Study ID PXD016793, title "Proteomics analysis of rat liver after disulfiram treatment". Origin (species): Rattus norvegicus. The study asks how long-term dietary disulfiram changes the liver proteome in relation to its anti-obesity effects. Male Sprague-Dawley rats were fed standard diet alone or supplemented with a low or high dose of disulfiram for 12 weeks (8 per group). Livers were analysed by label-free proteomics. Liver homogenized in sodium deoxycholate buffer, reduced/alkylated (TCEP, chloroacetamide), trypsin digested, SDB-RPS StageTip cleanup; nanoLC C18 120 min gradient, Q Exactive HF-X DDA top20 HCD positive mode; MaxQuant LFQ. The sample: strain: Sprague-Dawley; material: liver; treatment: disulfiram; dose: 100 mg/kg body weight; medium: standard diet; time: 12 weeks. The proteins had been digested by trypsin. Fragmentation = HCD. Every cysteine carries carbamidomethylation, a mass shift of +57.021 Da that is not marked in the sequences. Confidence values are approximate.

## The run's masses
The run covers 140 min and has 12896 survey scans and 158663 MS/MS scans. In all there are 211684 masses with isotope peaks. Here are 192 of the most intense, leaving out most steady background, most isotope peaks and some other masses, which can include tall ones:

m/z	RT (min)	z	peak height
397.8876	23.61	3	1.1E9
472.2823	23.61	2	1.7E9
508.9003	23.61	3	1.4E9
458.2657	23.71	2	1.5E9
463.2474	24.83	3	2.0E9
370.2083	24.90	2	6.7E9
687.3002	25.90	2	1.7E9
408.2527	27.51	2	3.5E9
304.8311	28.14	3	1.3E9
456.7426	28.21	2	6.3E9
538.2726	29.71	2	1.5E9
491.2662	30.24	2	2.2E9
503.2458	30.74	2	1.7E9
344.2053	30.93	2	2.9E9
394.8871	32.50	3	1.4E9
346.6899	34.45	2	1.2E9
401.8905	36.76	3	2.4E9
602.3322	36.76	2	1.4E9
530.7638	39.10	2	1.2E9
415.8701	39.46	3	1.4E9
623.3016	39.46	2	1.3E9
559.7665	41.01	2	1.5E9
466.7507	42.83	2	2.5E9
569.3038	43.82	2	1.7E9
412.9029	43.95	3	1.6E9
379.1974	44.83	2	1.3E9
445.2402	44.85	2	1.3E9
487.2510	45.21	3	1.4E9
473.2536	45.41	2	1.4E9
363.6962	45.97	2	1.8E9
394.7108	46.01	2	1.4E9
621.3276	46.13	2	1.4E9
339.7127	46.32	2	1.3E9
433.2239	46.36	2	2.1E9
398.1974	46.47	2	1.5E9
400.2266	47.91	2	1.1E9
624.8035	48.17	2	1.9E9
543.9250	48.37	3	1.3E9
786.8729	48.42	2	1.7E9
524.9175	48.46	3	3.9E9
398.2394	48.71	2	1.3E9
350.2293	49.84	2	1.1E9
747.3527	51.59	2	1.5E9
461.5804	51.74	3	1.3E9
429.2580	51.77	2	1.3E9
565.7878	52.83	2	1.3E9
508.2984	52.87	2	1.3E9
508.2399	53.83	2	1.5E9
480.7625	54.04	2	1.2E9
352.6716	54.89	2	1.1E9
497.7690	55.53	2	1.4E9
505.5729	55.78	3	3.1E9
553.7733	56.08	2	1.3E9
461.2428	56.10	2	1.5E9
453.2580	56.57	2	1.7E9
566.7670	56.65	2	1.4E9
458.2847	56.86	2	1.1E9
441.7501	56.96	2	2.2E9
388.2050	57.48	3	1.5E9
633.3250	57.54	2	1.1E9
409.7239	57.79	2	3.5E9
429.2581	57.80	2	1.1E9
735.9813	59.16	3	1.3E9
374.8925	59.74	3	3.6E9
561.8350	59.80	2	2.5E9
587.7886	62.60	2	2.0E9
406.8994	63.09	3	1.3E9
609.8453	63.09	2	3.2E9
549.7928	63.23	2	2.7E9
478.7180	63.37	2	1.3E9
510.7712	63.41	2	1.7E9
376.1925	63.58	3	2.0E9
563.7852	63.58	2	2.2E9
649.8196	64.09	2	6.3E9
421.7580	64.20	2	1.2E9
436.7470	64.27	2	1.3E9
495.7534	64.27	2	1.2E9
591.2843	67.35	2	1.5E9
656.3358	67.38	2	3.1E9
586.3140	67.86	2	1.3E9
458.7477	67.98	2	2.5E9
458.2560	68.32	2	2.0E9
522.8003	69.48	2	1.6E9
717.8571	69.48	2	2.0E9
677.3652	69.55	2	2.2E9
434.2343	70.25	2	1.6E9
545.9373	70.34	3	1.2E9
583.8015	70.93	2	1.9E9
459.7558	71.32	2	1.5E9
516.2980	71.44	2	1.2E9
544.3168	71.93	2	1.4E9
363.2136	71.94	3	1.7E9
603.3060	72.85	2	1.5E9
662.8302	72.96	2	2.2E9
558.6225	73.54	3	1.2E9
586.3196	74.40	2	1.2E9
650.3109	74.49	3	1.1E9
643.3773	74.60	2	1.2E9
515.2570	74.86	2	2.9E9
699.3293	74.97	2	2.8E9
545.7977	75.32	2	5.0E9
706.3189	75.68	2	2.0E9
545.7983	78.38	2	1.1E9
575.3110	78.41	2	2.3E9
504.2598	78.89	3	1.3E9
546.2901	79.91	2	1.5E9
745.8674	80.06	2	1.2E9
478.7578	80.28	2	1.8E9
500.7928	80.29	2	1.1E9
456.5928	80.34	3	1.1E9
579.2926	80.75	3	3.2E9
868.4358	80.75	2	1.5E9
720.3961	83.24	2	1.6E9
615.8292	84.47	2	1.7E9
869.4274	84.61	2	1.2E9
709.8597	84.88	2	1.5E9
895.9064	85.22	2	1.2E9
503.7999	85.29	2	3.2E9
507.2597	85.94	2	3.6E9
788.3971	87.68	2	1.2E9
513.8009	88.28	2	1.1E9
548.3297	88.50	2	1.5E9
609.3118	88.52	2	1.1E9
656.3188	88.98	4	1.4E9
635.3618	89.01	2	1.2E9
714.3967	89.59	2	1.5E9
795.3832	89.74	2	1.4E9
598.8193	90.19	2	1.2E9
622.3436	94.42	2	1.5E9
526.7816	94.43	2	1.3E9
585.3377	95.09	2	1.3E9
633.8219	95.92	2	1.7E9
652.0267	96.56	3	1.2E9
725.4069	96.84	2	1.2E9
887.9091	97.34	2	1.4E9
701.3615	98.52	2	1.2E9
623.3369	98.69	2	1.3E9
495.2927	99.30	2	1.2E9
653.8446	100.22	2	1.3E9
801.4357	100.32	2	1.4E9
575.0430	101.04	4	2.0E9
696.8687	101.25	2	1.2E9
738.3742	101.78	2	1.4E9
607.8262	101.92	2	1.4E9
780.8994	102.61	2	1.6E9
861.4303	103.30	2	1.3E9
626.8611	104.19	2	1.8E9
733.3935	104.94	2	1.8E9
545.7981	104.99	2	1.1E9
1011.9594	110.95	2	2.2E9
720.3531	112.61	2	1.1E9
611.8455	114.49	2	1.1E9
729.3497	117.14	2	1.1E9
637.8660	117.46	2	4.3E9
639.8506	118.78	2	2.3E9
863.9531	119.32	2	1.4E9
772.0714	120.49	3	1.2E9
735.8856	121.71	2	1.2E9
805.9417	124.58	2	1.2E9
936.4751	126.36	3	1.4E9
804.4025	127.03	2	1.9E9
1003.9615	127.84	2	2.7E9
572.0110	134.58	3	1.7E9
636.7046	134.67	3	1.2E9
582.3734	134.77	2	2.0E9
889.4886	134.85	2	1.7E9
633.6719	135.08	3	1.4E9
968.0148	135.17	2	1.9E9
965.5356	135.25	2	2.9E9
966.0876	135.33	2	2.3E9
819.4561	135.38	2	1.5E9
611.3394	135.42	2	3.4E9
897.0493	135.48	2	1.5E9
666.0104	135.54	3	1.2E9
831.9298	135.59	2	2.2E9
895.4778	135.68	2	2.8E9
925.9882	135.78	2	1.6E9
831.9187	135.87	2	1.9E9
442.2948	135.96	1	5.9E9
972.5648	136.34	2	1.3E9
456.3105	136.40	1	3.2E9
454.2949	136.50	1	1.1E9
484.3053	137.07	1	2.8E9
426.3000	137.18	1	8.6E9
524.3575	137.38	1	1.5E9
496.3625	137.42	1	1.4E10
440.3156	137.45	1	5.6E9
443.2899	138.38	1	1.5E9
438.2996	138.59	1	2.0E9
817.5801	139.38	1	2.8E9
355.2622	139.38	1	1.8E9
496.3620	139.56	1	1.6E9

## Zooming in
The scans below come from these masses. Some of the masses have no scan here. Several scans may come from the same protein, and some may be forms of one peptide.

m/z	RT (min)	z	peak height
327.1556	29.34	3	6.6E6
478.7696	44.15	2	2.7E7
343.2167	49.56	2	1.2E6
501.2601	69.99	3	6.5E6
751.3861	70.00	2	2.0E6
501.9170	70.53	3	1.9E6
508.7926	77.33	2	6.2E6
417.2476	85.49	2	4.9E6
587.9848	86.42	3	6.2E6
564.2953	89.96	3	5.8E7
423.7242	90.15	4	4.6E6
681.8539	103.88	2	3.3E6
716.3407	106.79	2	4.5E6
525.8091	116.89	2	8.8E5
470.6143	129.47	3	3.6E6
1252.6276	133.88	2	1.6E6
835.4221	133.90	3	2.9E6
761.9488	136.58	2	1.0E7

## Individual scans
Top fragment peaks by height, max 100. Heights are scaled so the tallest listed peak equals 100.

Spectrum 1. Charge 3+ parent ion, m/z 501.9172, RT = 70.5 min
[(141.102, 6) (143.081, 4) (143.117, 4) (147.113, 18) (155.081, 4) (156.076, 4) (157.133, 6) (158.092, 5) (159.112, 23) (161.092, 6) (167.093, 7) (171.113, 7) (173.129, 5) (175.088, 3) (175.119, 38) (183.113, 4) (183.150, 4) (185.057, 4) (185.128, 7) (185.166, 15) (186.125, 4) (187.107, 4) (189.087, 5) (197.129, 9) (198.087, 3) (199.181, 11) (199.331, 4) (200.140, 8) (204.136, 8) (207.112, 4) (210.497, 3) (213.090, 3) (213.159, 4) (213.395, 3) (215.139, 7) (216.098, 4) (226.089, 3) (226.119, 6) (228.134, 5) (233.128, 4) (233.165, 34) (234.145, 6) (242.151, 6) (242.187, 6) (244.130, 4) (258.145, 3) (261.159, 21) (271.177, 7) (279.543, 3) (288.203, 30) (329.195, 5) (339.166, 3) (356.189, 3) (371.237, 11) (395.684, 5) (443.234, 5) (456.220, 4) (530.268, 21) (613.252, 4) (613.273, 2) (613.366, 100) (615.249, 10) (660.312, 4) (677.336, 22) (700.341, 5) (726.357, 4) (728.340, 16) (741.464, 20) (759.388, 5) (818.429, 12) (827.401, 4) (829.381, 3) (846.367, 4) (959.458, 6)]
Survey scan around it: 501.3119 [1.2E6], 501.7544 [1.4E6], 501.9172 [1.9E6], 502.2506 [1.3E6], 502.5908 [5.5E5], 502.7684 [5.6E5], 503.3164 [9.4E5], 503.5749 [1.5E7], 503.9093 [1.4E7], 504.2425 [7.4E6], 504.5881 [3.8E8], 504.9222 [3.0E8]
Proposed peptides:
#1 FTHGN[Deamidated]GIVFSNGPR (90%)
From: unspecific monooxygenase (Cyp2t1, E9PSZ7)
Fragment annotation:
175.119  y1
677.336  y6
530.268  y5
728.340  b7
615.249  b6
759.388  y7-NH3
329.195  y3
443.234  y4
158.092  y1-NH3
700.341  a7
827.401  b8
660.312  y6-NH3
339.166  y6++

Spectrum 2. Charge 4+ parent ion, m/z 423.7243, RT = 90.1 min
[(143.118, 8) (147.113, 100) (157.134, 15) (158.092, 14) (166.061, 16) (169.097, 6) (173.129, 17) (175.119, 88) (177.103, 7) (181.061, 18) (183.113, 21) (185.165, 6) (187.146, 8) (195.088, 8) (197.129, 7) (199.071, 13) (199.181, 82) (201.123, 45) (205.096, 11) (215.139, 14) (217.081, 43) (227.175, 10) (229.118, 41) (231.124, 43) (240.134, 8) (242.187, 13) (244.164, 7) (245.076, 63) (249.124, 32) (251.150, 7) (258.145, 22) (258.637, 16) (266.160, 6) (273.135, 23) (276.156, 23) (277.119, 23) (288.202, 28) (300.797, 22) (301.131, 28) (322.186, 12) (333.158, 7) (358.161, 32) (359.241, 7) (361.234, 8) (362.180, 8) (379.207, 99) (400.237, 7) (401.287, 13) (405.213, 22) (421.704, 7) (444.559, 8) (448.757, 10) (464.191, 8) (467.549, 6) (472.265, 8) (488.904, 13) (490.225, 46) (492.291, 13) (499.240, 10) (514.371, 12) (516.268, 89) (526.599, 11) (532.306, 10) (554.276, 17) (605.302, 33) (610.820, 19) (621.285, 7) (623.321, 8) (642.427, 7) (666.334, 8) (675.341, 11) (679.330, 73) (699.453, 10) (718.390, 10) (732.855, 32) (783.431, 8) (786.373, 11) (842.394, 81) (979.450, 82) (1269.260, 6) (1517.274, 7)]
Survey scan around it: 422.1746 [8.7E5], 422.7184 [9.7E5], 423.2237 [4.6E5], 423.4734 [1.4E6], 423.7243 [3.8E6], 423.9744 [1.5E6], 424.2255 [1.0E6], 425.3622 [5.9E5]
Proposed peptides:
#1 ILDELKHYYHGFR isolated at M+1 (99%)
From: Mitochondrial proton/calcium exchanger protein (Letm1, Q5XIN6)
Fragment annotation:
379.207  y3
516.268  y4
175.119  y1
199.181  a2
979.450  y7
842.394  y6
679.330  y5
245.076  DE internal
490.225  y7++
201.123  LD-CO internal
217.081  DE-CO internal
229.118  LD internal
358.161  LDE internal
732.855  y11++
301.131  HY internal
273.135  HY-CO internal
610.820  y9++
554.276  y8++
258.637  y4++
158.092  y1-NH3
488.904  y11+++
242.187  LK internal
322.186  y2
675.341  y10++
205.096  GF internal
526.599  y12+++
227.175  b2
499.240  y4-NH3
464.191  HYY internal
666.334  y10-H2O++
195.088  HG internal
362.180  y3-NH3
177.103  GF-CO internal
421.704  y6++
266.160  KH internal

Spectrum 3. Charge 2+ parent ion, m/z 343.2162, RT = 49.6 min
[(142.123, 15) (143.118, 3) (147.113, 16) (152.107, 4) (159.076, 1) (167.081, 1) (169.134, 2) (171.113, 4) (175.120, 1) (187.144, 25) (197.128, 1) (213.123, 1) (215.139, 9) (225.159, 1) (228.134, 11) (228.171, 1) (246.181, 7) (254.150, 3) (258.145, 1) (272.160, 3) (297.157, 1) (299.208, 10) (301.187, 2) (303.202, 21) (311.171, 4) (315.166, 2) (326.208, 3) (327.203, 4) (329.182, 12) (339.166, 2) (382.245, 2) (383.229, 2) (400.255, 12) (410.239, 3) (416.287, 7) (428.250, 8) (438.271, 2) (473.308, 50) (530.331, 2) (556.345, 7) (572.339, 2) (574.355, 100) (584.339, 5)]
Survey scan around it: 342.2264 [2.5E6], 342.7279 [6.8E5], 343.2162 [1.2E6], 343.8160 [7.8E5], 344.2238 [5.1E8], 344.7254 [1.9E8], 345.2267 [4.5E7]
Proposed peptides:
#1 LTGIGPK (65%)
From: Calmodulin-regulated spectrin-associated protein 2 (Camsap2, D4AEC2), if the peptide is right
Fragment annotation:
187.144  a2
147.113  y1
215.139  b2
272.160  b3
254.150  b3-H2O
301.187  y3
572.339  y6
197.128  b2-H2O

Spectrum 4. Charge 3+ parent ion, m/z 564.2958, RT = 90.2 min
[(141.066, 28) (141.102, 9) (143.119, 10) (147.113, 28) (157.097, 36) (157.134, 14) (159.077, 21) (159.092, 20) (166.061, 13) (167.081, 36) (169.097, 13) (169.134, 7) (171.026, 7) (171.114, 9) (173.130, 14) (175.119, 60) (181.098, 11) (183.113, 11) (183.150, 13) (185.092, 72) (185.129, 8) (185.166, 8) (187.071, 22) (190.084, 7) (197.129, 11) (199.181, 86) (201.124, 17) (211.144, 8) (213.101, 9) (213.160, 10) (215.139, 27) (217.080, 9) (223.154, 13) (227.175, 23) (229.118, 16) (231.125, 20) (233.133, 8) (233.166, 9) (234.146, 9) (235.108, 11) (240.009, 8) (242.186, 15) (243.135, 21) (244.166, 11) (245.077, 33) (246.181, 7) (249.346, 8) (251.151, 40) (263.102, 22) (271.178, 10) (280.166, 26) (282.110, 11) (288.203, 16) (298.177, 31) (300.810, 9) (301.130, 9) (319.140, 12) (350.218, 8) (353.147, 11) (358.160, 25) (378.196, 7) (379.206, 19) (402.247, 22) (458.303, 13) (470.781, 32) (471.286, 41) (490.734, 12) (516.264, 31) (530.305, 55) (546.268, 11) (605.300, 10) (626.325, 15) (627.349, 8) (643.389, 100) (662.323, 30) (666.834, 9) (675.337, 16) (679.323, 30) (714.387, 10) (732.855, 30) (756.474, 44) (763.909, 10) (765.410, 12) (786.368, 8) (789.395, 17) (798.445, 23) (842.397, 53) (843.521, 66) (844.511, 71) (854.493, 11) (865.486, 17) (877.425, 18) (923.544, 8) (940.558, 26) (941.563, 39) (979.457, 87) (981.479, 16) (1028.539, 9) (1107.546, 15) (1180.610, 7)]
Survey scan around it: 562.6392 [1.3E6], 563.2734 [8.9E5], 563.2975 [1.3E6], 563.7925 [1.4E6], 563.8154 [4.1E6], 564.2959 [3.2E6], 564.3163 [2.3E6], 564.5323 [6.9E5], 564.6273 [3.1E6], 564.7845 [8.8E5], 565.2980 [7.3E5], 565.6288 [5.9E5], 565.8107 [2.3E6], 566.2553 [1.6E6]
Proposed peptides:
#1 ILDELKHYYHGFR (99%)
From: Mitochondrial proton/calcium exchanger protein (Letm1, Q5XIN6)
Fragment annotation:
979.457  y7
199.181  a2
175.119  y1
842.397  y6
516.264  y4
679.323  y5
732.855  y11++
358.160  LDE internal
227.175  b2
379.206  y3
789.395  y12++
675.337  y10++
1107.546  y8
666.834  y10-NH3++
Apparently also in the isolation window: ADPSILQNLR [z=2] - b2 187.071, y2 288.203, y3 402.247, y4 530.305, y5 643.389, y6 756.474, y8 940.558

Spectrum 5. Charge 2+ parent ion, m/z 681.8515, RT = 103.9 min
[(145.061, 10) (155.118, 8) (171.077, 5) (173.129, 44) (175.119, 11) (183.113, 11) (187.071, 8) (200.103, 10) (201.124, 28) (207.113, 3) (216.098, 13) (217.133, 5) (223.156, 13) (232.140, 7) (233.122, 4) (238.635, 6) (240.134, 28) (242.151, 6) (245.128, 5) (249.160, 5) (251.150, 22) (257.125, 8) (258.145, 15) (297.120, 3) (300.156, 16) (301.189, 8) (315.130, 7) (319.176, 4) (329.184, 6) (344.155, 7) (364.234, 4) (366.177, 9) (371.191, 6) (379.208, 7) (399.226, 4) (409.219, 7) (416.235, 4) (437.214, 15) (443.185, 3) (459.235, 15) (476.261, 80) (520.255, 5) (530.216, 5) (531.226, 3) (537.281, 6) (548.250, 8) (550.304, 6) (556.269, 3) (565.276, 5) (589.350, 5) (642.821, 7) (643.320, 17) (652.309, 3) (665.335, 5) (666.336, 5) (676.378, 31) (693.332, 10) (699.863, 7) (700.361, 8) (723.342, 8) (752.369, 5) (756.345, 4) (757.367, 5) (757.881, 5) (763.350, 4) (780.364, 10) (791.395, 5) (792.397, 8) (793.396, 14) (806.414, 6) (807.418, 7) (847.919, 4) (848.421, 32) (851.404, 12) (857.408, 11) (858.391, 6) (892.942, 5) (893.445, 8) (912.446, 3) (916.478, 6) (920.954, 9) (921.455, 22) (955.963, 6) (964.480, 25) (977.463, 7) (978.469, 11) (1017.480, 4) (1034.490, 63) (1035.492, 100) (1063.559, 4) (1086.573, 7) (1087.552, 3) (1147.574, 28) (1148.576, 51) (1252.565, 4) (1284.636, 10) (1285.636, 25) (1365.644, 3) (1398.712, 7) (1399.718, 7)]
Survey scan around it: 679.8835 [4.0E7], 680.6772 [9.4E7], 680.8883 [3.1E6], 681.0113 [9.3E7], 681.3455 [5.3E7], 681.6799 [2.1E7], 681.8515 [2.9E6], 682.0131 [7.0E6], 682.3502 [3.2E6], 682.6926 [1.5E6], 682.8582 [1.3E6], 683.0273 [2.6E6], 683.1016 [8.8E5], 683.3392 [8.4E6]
Proposed peptides:
#1 DALVLQADAFSGR (90%)
From: unspecific monooxygenase (Cyp2t1, E9PSZ7)
Fragment annotation:
964.480  y9
300.156  b3
851.404  y8
175.119  y1
723.342  y7
187.071  b2
232.140  y2
537.281  y5
520.255  y5-NH3
1063.559  y10
399.226  b4
319.176  y3
652.309  y6

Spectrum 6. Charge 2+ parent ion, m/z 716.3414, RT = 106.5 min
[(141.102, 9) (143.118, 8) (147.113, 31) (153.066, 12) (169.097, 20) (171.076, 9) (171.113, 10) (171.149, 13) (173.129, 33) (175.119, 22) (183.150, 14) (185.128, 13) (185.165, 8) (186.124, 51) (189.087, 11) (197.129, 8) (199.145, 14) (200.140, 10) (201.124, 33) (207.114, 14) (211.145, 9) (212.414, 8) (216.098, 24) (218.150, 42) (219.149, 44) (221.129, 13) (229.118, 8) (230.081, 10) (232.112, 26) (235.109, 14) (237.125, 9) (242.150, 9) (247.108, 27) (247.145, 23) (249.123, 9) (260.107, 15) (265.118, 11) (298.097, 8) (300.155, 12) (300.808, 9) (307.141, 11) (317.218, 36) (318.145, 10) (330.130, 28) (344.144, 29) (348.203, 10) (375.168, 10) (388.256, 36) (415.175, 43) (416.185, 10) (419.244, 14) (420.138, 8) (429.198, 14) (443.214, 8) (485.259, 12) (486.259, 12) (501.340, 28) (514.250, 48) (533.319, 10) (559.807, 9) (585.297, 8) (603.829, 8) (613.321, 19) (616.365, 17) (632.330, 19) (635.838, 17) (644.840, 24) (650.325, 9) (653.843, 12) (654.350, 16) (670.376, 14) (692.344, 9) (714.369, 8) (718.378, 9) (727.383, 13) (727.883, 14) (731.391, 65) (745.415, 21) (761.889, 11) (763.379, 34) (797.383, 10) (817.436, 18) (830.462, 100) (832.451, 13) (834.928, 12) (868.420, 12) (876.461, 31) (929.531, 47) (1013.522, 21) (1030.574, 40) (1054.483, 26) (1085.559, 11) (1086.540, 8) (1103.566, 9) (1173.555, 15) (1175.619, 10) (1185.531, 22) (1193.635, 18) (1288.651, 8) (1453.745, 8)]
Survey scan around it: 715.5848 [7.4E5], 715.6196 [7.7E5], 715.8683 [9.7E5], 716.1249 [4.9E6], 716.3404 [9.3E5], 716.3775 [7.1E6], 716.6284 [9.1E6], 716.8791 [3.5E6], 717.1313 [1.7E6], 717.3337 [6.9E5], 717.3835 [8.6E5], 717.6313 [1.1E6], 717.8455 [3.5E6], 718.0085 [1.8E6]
Proposed peptides:
#1 VFMGEAFTIECK (90%)
From: Intercellular adhesion molecule 2 (Icam2, F7F7V6)
Fragment annotation:
219.149  a2
147.113  y1
1054.483  y9
247.145  b2
1185.531  y10
868.420  y7
307.141  y2
797.383  y6
650.325  y5
Apparently also in the isolation window: GKPIHHFISTSTFSQYTVVDDIAVAK [z=4] - b2 186.124, y2 218.150, y3 317.218, y4 388.256, y5 501.340, b5 533.319, y6 616.365, b6 670.376, y7 731.391, y8 830.462, y9 929.531, y10 1030.574, y11 1193.635

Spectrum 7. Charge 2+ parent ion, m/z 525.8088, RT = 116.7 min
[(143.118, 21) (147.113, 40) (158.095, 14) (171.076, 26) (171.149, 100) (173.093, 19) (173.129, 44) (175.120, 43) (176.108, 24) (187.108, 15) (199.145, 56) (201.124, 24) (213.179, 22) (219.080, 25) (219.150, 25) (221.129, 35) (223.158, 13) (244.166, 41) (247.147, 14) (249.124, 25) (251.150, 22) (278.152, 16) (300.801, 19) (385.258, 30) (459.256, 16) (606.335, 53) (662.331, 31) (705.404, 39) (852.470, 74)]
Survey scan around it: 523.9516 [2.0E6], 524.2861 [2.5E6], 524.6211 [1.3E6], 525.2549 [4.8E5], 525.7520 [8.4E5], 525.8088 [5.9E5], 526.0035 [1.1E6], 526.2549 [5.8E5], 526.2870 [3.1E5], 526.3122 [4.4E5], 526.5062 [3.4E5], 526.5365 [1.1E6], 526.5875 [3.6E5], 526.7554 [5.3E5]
Proposed peptides:
#1 VVFVGNFLR (85%)
From: pantothenate kinase (Pank1, A0A8I5ZUU2)
Fragment annotation:
171.149  a2
852.470  y7
199.145  b2
606.335  y5
175.120  y1
705.404  y6
158.095  y1-NH3

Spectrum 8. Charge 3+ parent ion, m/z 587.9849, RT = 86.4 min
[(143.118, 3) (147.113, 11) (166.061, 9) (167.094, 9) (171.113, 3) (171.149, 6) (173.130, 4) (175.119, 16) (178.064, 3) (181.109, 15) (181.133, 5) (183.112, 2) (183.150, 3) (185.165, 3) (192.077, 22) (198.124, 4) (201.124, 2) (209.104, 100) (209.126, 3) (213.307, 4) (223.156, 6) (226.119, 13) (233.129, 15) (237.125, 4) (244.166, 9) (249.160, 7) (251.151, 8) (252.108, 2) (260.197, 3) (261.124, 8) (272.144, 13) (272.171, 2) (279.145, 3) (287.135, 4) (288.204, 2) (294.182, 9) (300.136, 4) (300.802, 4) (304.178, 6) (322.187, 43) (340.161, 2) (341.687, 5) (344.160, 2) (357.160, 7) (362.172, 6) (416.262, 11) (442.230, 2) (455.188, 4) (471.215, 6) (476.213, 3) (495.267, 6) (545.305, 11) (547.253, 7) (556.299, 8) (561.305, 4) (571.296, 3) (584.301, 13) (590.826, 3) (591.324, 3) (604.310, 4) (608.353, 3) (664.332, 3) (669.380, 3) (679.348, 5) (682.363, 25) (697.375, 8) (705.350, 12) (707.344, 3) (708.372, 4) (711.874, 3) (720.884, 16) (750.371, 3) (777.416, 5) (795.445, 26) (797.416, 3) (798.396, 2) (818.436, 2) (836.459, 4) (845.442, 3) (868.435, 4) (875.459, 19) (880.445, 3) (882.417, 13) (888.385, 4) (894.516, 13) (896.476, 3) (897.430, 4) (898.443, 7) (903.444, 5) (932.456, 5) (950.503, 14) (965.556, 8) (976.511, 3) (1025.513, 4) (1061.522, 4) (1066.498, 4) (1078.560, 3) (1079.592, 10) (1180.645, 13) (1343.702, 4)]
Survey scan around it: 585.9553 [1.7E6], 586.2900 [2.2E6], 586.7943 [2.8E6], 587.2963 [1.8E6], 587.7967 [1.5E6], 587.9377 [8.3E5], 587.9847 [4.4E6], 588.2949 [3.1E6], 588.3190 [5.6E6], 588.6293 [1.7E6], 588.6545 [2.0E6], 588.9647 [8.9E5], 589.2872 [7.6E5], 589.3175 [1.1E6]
Proposed peptides:
#1 AHLPYTNAVLHEIQR (99%)
From: unspecific monooxygenase (Cyp2t1, E9PSZ7)
Fragment annotation:
209.104  b2
322.187  b3
795.445  y6
682.363  y5
175.119  y1
720.884  y12++
181.109  a2
233.129  PY-CO internal
1180.645  y10
894.516  y7
545.305  y4
416.262  y3
1079.592  y9
261.124  PY internal
965.556  y8
251.151  HL internal
547.253  PYTNA internal
223.156  HL-CO internal
362.172  PYT internal
304.178  b3-H2O
341.687  y5++
1343.702  y11
287.135  TNA internal
868.435  b8
591.324  y10++ isotope
590.826  y10++
143.118  AV-CO internal
476.213  PYTN internal
711.874  y12-H2O++
171.113  AV internal
344.160  PYT-H2O internal

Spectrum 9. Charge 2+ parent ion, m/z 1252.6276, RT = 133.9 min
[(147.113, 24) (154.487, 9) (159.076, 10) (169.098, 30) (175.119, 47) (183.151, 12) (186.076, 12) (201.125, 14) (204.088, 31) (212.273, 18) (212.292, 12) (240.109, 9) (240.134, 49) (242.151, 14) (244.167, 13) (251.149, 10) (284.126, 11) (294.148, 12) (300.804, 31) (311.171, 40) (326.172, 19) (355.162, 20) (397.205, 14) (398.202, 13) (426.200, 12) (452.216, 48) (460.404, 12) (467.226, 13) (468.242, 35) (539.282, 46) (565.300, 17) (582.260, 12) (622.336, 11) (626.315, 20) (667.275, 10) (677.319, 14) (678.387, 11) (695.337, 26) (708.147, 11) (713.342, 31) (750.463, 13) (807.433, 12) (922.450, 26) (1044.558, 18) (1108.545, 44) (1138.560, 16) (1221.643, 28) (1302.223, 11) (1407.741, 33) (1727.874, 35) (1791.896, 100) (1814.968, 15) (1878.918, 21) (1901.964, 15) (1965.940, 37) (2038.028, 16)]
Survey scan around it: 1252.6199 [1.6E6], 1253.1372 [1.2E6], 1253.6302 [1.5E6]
Proposed peptides:
#1 LDPAAASSPTGESVISVDELISAM[Oxidation]K (99%)
From: Mitochondrial proton/calcium exchanger protein (Letm1, Q5XIN6)
Fragment annotation:
1791.896  y17
240.134  PAA internal
452.216  y4
539.282  b6
1108.545  y10
311.171  PAAA internal
1965.940  y19
468.242  b5
1407.741  y13
713.342  b8
169.098  PA internal
1221.643  y11
922.450  y8
695.337  b8-H2O
147.113  y1
1878.918  y18
355.162  DPAA internal
626.315  b7
326.172  b3
1044.558  y10-CH4SO
565.300  y5
1138.560  y23++
1901.964  y19-CH4SO
397.205  b4
201.125  a2
398.202  PAAAS internal
807.433  y7
294.148  y2
678.387  y6
159.076  AS internal

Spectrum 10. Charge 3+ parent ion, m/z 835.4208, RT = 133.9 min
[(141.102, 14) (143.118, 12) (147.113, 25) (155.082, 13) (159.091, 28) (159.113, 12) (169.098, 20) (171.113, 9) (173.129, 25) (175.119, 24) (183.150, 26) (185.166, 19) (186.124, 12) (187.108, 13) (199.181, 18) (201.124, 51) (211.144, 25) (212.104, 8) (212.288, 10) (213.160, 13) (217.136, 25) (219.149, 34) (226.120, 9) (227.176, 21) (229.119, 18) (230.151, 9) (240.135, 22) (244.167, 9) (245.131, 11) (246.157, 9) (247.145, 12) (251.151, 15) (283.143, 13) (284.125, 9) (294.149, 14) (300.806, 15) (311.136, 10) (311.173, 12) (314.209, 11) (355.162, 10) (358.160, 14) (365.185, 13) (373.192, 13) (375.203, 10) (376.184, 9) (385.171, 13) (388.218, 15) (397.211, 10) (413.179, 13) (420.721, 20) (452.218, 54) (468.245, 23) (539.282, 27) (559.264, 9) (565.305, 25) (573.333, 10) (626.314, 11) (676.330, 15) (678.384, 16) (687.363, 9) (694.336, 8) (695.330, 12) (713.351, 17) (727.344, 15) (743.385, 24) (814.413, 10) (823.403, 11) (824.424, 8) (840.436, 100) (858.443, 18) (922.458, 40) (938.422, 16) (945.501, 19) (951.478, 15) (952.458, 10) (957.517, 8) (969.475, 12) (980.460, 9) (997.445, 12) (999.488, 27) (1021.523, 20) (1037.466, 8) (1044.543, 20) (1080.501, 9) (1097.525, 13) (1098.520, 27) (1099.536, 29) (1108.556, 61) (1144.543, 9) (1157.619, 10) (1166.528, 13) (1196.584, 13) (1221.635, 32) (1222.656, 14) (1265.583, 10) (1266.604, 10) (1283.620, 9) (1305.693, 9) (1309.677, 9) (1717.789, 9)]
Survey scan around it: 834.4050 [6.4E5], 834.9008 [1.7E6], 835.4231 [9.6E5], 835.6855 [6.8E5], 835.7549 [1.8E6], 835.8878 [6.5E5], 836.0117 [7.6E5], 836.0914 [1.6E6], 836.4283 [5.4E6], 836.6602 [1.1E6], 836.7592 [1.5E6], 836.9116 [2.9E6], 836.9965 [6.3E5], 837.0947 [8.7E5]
Same neutral mass as scan 9, in a different charge state and at about the same time. The peaks in common include scan 9's y1, y2, y4, y5, y6, y8, y10 and y11.
Proposed peptides:
#1 LDPAAASSPTGESVISVDELISAM[Oxidation]K (99%)
From: Mitochondrial proton/calcium exchanger protein (Letm1, Q5XIN6)
Fragment annotation:
1108.556  y10
452.218  y4
201.124  a2
922.458  y8
1221.635  y11
539.282  b6
147.113  y1
565.305  y5
468.245  b5
240.135  PAA internal
1021.523  y9
229.119  b2
713.351  b8
678.384  y6
388.218  y4-CH4SO
358.160  DEL internal
294.149  y2
365.185  y3
1097.525  b12
1166.528  b13-H2O
385.171  PTGE internal
311.173  PAAA internal
695.330  b8-H2O
626.314  b7
314.209  LIS internal
397.211  b4
355.162  DPAA internal
1283.620  b14
284.125  DPA internal
230.151  y2-CH4SO

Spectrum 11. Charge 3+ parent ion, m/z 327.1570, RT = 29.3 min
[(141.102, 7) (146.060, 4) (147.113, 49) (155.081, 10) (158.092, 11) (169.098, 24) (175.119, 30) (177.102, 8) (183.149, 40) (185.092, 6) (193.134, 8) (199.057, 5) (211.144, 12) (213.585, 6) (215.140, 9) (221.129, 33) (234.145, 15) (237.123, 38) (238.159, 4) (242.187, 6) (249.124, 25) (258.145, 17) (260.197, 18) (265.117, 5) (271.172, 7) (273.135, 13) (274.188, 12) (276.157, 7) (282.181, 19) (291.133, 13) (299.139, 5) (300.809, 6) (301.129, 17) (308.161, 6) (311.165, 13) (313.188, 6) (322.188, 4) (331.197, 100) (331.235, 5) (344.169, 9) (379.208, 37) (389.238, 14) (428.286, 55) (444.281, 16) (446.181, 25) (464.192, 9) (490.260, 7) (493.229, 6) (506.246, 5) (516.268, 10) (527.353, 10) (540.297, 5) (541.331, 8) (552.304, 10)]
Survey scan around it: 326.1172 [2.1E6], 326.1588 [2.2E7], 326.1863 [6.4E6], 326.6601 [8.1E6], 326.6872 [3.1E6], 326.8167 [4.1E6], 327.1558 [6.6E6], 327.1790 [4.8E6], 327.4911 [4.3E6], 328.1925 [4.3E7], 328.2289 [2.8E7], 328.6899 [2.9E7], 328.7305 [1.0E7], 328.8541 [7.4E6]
Compared with scan 4, this peptide measures about 711.42 Da lighter. Recurring here: that scan's y1, y3 and y4.
Proposed peptides:
#1 HYYHGFR (99%)
From: Mitochondrial proton/calcium exchanger protein (Letm1, Q5XIN6)
Fragment annotation:
379.208  y3
175.119  y1
446.181  b3-H2O
301.129  b2
273.135  a2
158.092  y1-NH3
516.268  y4
464.192  b3
322.188  y2

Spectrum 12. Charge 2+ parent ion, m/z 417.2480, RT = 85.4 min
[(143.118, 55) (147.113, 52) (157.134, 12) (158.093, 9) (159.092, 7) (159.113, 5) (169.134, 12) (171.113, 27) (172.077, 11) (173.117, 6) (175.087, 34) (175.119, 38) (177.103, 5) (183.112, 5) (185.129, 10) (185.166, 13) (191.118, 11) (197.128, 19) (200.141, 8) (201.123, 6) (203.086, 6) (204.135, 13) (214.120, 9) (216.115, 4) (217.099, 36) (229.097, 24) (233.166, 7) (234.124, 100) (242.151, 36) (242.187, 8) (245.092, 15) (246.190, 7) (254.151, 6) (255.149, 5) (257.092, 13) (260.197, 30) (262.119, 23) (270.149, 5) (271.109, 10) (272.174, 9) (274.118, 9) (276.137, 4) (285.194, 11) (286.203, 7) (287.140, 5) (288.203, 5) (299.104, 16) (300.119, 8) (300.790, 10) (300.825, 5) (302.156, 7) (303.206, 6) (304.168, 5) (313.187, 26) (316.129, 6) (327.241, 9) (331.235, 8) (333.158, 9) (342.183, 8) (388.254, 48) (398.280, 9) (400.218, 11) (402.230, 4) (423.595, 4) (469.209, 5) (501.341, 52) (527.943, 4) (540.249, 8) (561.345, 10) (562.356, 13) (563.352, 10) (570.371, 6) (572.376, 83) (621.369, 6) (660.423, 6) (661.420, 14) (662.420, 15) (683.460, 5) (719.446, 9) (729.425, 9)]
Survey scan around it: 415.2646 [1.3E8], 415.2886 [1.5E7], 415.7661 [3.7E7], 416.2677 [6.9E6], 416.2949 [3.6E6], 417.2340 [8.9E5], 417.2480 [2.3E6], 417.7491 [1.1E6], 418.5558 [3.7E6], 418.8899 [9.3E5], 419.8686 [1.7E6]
Proposed peptides:
#1 NFALGALK (99%)
From: unspecific monooxygenase (Cyp2t1, E9PSZ7)
Fragment annotation:
234.124  a2
572.376  y6
501.341  y5
147.113  y1
388.254  y4
242.151  ALG internal
260.197  y2
313.187  ALGA internal
262.119  b2
245.092  b2-NH3
719.446  y7
333.158  b3
242.187  y2-H2O
331.235  y3
316.129  b3-NH3

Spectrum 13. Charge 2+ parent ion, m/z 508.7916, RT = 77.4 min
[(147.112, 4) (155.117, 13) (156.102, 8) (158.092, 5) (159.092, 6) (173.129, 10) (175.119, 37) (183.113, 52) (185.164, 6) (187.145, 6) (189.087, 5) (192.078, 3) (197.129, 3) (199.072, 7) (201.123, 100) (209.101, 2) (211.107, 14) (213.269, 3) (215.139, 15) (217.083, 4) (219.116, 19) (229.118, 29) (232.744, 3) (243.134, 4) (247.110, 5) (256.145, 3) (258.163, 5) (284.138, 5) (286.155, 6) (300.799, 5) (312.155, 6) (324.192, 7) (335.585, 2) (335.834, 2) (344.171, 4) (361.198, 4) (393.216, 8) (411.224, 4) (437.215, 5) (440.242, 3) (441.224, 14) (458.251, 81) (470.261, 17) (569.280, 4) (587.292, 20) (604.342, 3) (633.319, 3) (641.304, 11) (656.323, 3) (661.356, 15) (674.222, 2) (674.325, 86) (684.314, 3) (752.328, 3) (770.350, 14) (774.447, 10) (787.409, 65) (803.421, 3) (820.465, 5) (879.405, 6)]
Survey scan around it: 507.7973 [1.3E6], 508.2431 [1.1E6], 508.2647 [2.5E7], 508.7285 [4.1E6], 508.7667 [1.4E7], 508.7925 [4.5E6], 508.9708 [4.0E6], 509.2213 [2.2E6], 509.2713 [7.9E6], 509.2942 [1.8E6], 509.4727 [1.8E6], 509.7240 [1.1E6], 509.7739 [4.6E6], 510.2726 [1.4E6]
Proposed peptides:
#1 EILGGLTGTR (40%)
From: Far upstream element binding protein 3 (Fubp3, G3V829), if the peptide is right
Fragment annotation:
175.119  y1
470.261  b5
215.139  a2
774.447  y8
158.092  y1-NH3
243.134  b2
604.342  y6

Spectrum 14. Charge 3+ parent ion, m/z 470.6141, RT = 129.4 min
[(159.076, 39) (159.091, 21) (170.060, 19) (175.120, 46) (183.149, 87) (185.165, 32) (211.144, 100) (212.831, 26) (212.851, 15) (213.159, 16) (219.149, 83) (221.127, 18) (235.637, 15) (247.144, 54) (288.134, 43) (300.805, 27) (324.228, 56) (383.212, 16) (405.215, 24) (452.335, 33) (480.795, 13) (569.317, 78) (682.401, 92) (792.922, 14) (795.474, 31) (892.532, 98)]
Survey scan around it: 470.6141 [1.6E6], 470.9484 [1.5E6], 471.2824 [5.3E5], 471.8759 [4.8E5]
Proposed peptides:
#1 GTFVIPLLVSAHR (99%)
From: unspecific monooxygenase (Cyp2t1, E9PSZ7)
Fragment annotation:
211.144  IP internal
892.532  y8
682.401  y6
183.149  IP-CO internal
219.149  FV-CO internal
569.317  y5
324.228  IPL internal
247.144  FV internal
175.120  y1
288.134  b3-H2O
159.076  b2
185.165  VI-CO internal
795.474  y7
405.215  b4
213.159  VI internal
383.212  y3

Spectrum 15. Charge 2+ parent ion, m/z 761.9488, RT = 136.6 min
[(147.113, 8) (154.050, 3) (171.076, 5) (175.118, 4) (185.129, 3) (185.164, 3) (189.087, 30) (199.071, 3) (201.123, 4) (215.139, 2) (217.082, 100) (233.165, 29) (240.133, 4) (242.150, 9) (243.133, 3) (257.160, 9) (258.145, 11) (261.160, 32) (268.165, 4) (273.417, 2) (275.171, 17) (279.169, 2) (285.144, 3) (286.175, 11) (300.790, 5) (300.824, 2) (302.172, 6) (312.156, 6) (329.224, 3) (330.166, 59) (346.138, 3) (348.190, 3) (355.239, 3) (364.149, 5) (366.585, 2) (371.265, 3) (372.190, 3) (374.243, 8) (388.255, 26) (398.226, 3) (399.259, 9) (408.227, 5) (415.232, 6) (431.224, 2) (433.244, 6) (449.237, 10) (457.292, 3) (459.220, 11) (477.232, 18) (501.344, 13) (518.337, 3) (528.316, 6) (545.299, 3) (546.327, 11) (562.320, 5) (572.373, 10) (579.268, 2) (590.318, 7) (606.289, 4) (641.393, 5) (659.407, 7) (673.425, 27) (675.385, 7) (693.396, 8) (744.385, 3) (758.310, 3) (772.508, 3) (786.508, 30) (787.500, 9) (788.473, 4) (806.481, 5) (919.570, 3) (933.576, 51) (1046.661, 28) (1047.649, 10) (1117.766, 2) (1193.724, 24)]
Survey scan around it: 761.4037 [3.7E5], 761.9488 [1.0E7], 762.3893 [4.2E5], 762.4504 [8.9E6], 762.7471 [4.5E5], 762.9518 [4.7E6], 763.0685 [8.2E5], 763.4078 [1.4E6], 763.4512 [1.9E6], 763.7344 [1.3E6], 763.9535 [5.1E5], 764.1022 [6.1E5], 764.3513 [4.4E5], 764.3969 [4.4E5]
Proposed peptides:
#1 SEIFLFLTAILQK (99%)
From: unspecific monooxygenase (Cyp2t1, E9PSZ7)
Fragment annotation:
217.082  b2
330.166  b3
933.576  y8
261.160  IF internal
189.087  a2
786.508  y7
233.165  IF-CO internal
1046.661  y9
673.425  y6
388.255  y3
1193.724  y10
477.232  b4
275.171  y2
501.344  y4
258.145  y2-NH3
286.175  LTA internal
459.220  b4-H2O
449.237  a4
572.373  y5
242.150  LQ internal
257.160  y2-H2O
399.259  LTAI internal
374.243  IFL internal
147.113  y1
590.318  b5
433.244  FLTA internal
302.172  a3
312.156  b3-H2O
562.320  a5
408.227  FLF internal
268.165  LTA-H2O internal
199.071  b2-H2O
243.133  EI internal
185.129  AI internal
215.139  LT internal

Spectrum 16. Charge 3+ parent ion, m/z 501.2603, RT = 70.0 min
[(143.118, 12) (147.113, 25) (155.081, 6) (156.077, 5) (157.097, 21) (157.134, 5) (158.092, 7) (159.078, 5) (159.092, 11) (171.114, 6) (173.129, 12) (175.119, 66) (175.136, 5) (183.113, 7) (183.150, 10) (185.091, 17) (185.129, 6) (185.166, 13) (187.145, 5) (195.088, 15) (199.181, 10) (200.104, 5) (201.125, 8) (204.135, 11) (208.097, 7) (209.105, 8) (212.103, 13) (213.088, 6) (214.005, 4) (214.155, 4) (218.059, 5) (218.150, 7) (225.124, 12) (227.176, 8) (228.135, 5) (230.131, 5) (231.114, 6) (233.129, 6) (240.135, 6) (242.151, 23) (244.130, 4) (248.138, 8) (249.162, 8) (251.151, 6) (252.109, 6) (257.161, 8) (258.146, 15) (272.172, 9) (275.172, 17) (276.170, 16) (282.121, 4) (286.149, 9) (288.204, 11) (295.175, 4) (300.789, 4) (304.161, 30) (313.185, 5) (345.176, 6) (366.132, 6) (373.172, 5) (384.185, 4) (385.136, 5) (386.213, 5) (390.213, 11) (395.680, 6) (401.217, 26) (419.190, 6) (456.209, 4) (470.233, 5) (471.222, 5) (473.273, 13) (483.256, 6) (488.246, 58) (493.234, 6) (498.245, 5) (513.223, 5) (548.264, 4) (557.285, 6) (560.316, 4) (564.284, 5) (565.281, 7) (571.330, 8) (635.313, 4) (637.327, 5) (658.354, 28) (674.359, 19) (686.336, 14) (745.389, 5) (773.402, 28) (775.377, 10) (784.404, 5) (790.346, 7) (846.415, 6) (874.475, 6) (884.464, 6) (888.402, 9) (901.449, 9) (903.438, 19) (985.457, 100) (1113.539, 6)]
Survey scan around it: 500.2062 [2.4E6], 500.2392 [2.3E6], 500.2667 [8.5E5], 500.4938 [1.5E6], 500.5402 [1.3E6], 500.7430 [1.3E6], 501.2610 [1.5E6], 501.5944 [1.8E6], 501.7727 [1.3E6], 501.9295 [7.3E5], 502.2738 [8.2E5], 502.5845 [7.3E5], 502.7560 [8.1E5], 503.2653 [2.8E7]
Proposed peptides:
#1 IQFKPDDGISPER (99%)
From: Far upstream element binding protein 3 (Fubp3, G3V829)
Fragment annotation:
985.457  y9
175.119  y1
488.246  y4
304.161  y2
658.354  y6
401.217  y3
242.151  b2
258.146  GIS internal
686.336  y12-NH3++
225.124  b2-NH3
286.149  y2-H2O
888.402  y8
901.449  b8
158.092  y1-NH3
557.285  y10++
1113.539  y10
240.135  GIS-H2O internal
493.234  y9++
385.136  PDDG internal
471.222  y4-NH3
470.233  y4-H2O
373.172  DGIS internal
214.155  a2
384.185  y3-NH3
456.209  KPDD internal

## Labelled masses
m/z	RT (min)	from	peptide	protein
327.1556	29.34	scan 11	HYYHGFR	Letm1
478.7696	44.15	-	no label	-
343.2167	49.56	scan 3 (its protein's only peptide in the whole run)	LTGIGPK (uncertain)	Camsap2, if the peptide is right (rests on one peptide)
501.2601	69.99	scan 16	IQFKPDDGISPER	Fubp3
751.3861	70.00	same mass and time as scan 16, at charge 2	IQFKPDDGISPER	Fubp3
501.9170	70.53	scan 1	FTHGN[Deamidated]GIVFSNGPR	Cyp2t1
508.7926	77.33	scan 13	EILGGLTGTR (only a guess)	Fubp3, if the peptide is right
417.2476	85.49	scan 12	NFALGALK	Cyp2t1
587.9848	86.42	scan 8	AHLPYTNAVLHEIQR	Cyp2t1
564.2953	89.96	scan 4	ILDELKHYYHGFR	Letm1
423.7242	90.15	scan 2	ILDELKHYYHGFR isolated at M+1	Letm1
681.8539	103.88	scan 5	DALVLQADAFSGR	Cyp2t1
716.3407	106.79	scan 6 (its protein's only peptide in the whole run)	VFMGEAFTIECK	Icam2 (rests on one peptide)
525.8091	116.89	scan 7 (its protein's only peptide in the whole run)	VVFVGNFLR	Pank1 (rests on one peptide)
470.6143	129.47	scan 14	GTFVIPLLVSAHR	Cyp2t1
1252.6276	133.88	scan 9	LDPAAASSPTGESVISVDELISAM[Oxidation]K	Letm1
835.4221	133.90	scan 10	LDPAAASSPTGESVISVDELISAM[Oxidation]K	Letm1
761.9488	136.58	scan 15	SEIFLFLTAILQK	Cyp2t1

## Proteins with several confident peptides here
- Scans 1, 5, 8, 12, 14 and 15: 6 peptides of unspecific monooxygenase (Cyp2t1, E9PSZ7). These scans cover residues 100-112, 121-134, 140-147, 358-372, 399-411 and 458-470 of its 505 residues.
- Scans 2, 4, 9, 10 and 11: 3 peptides of Mitochondrial proton/calcium exchanger protein (Letm1, Q5XIN6). These scans cover residues 156-168 and 634-658 of its 739 residues.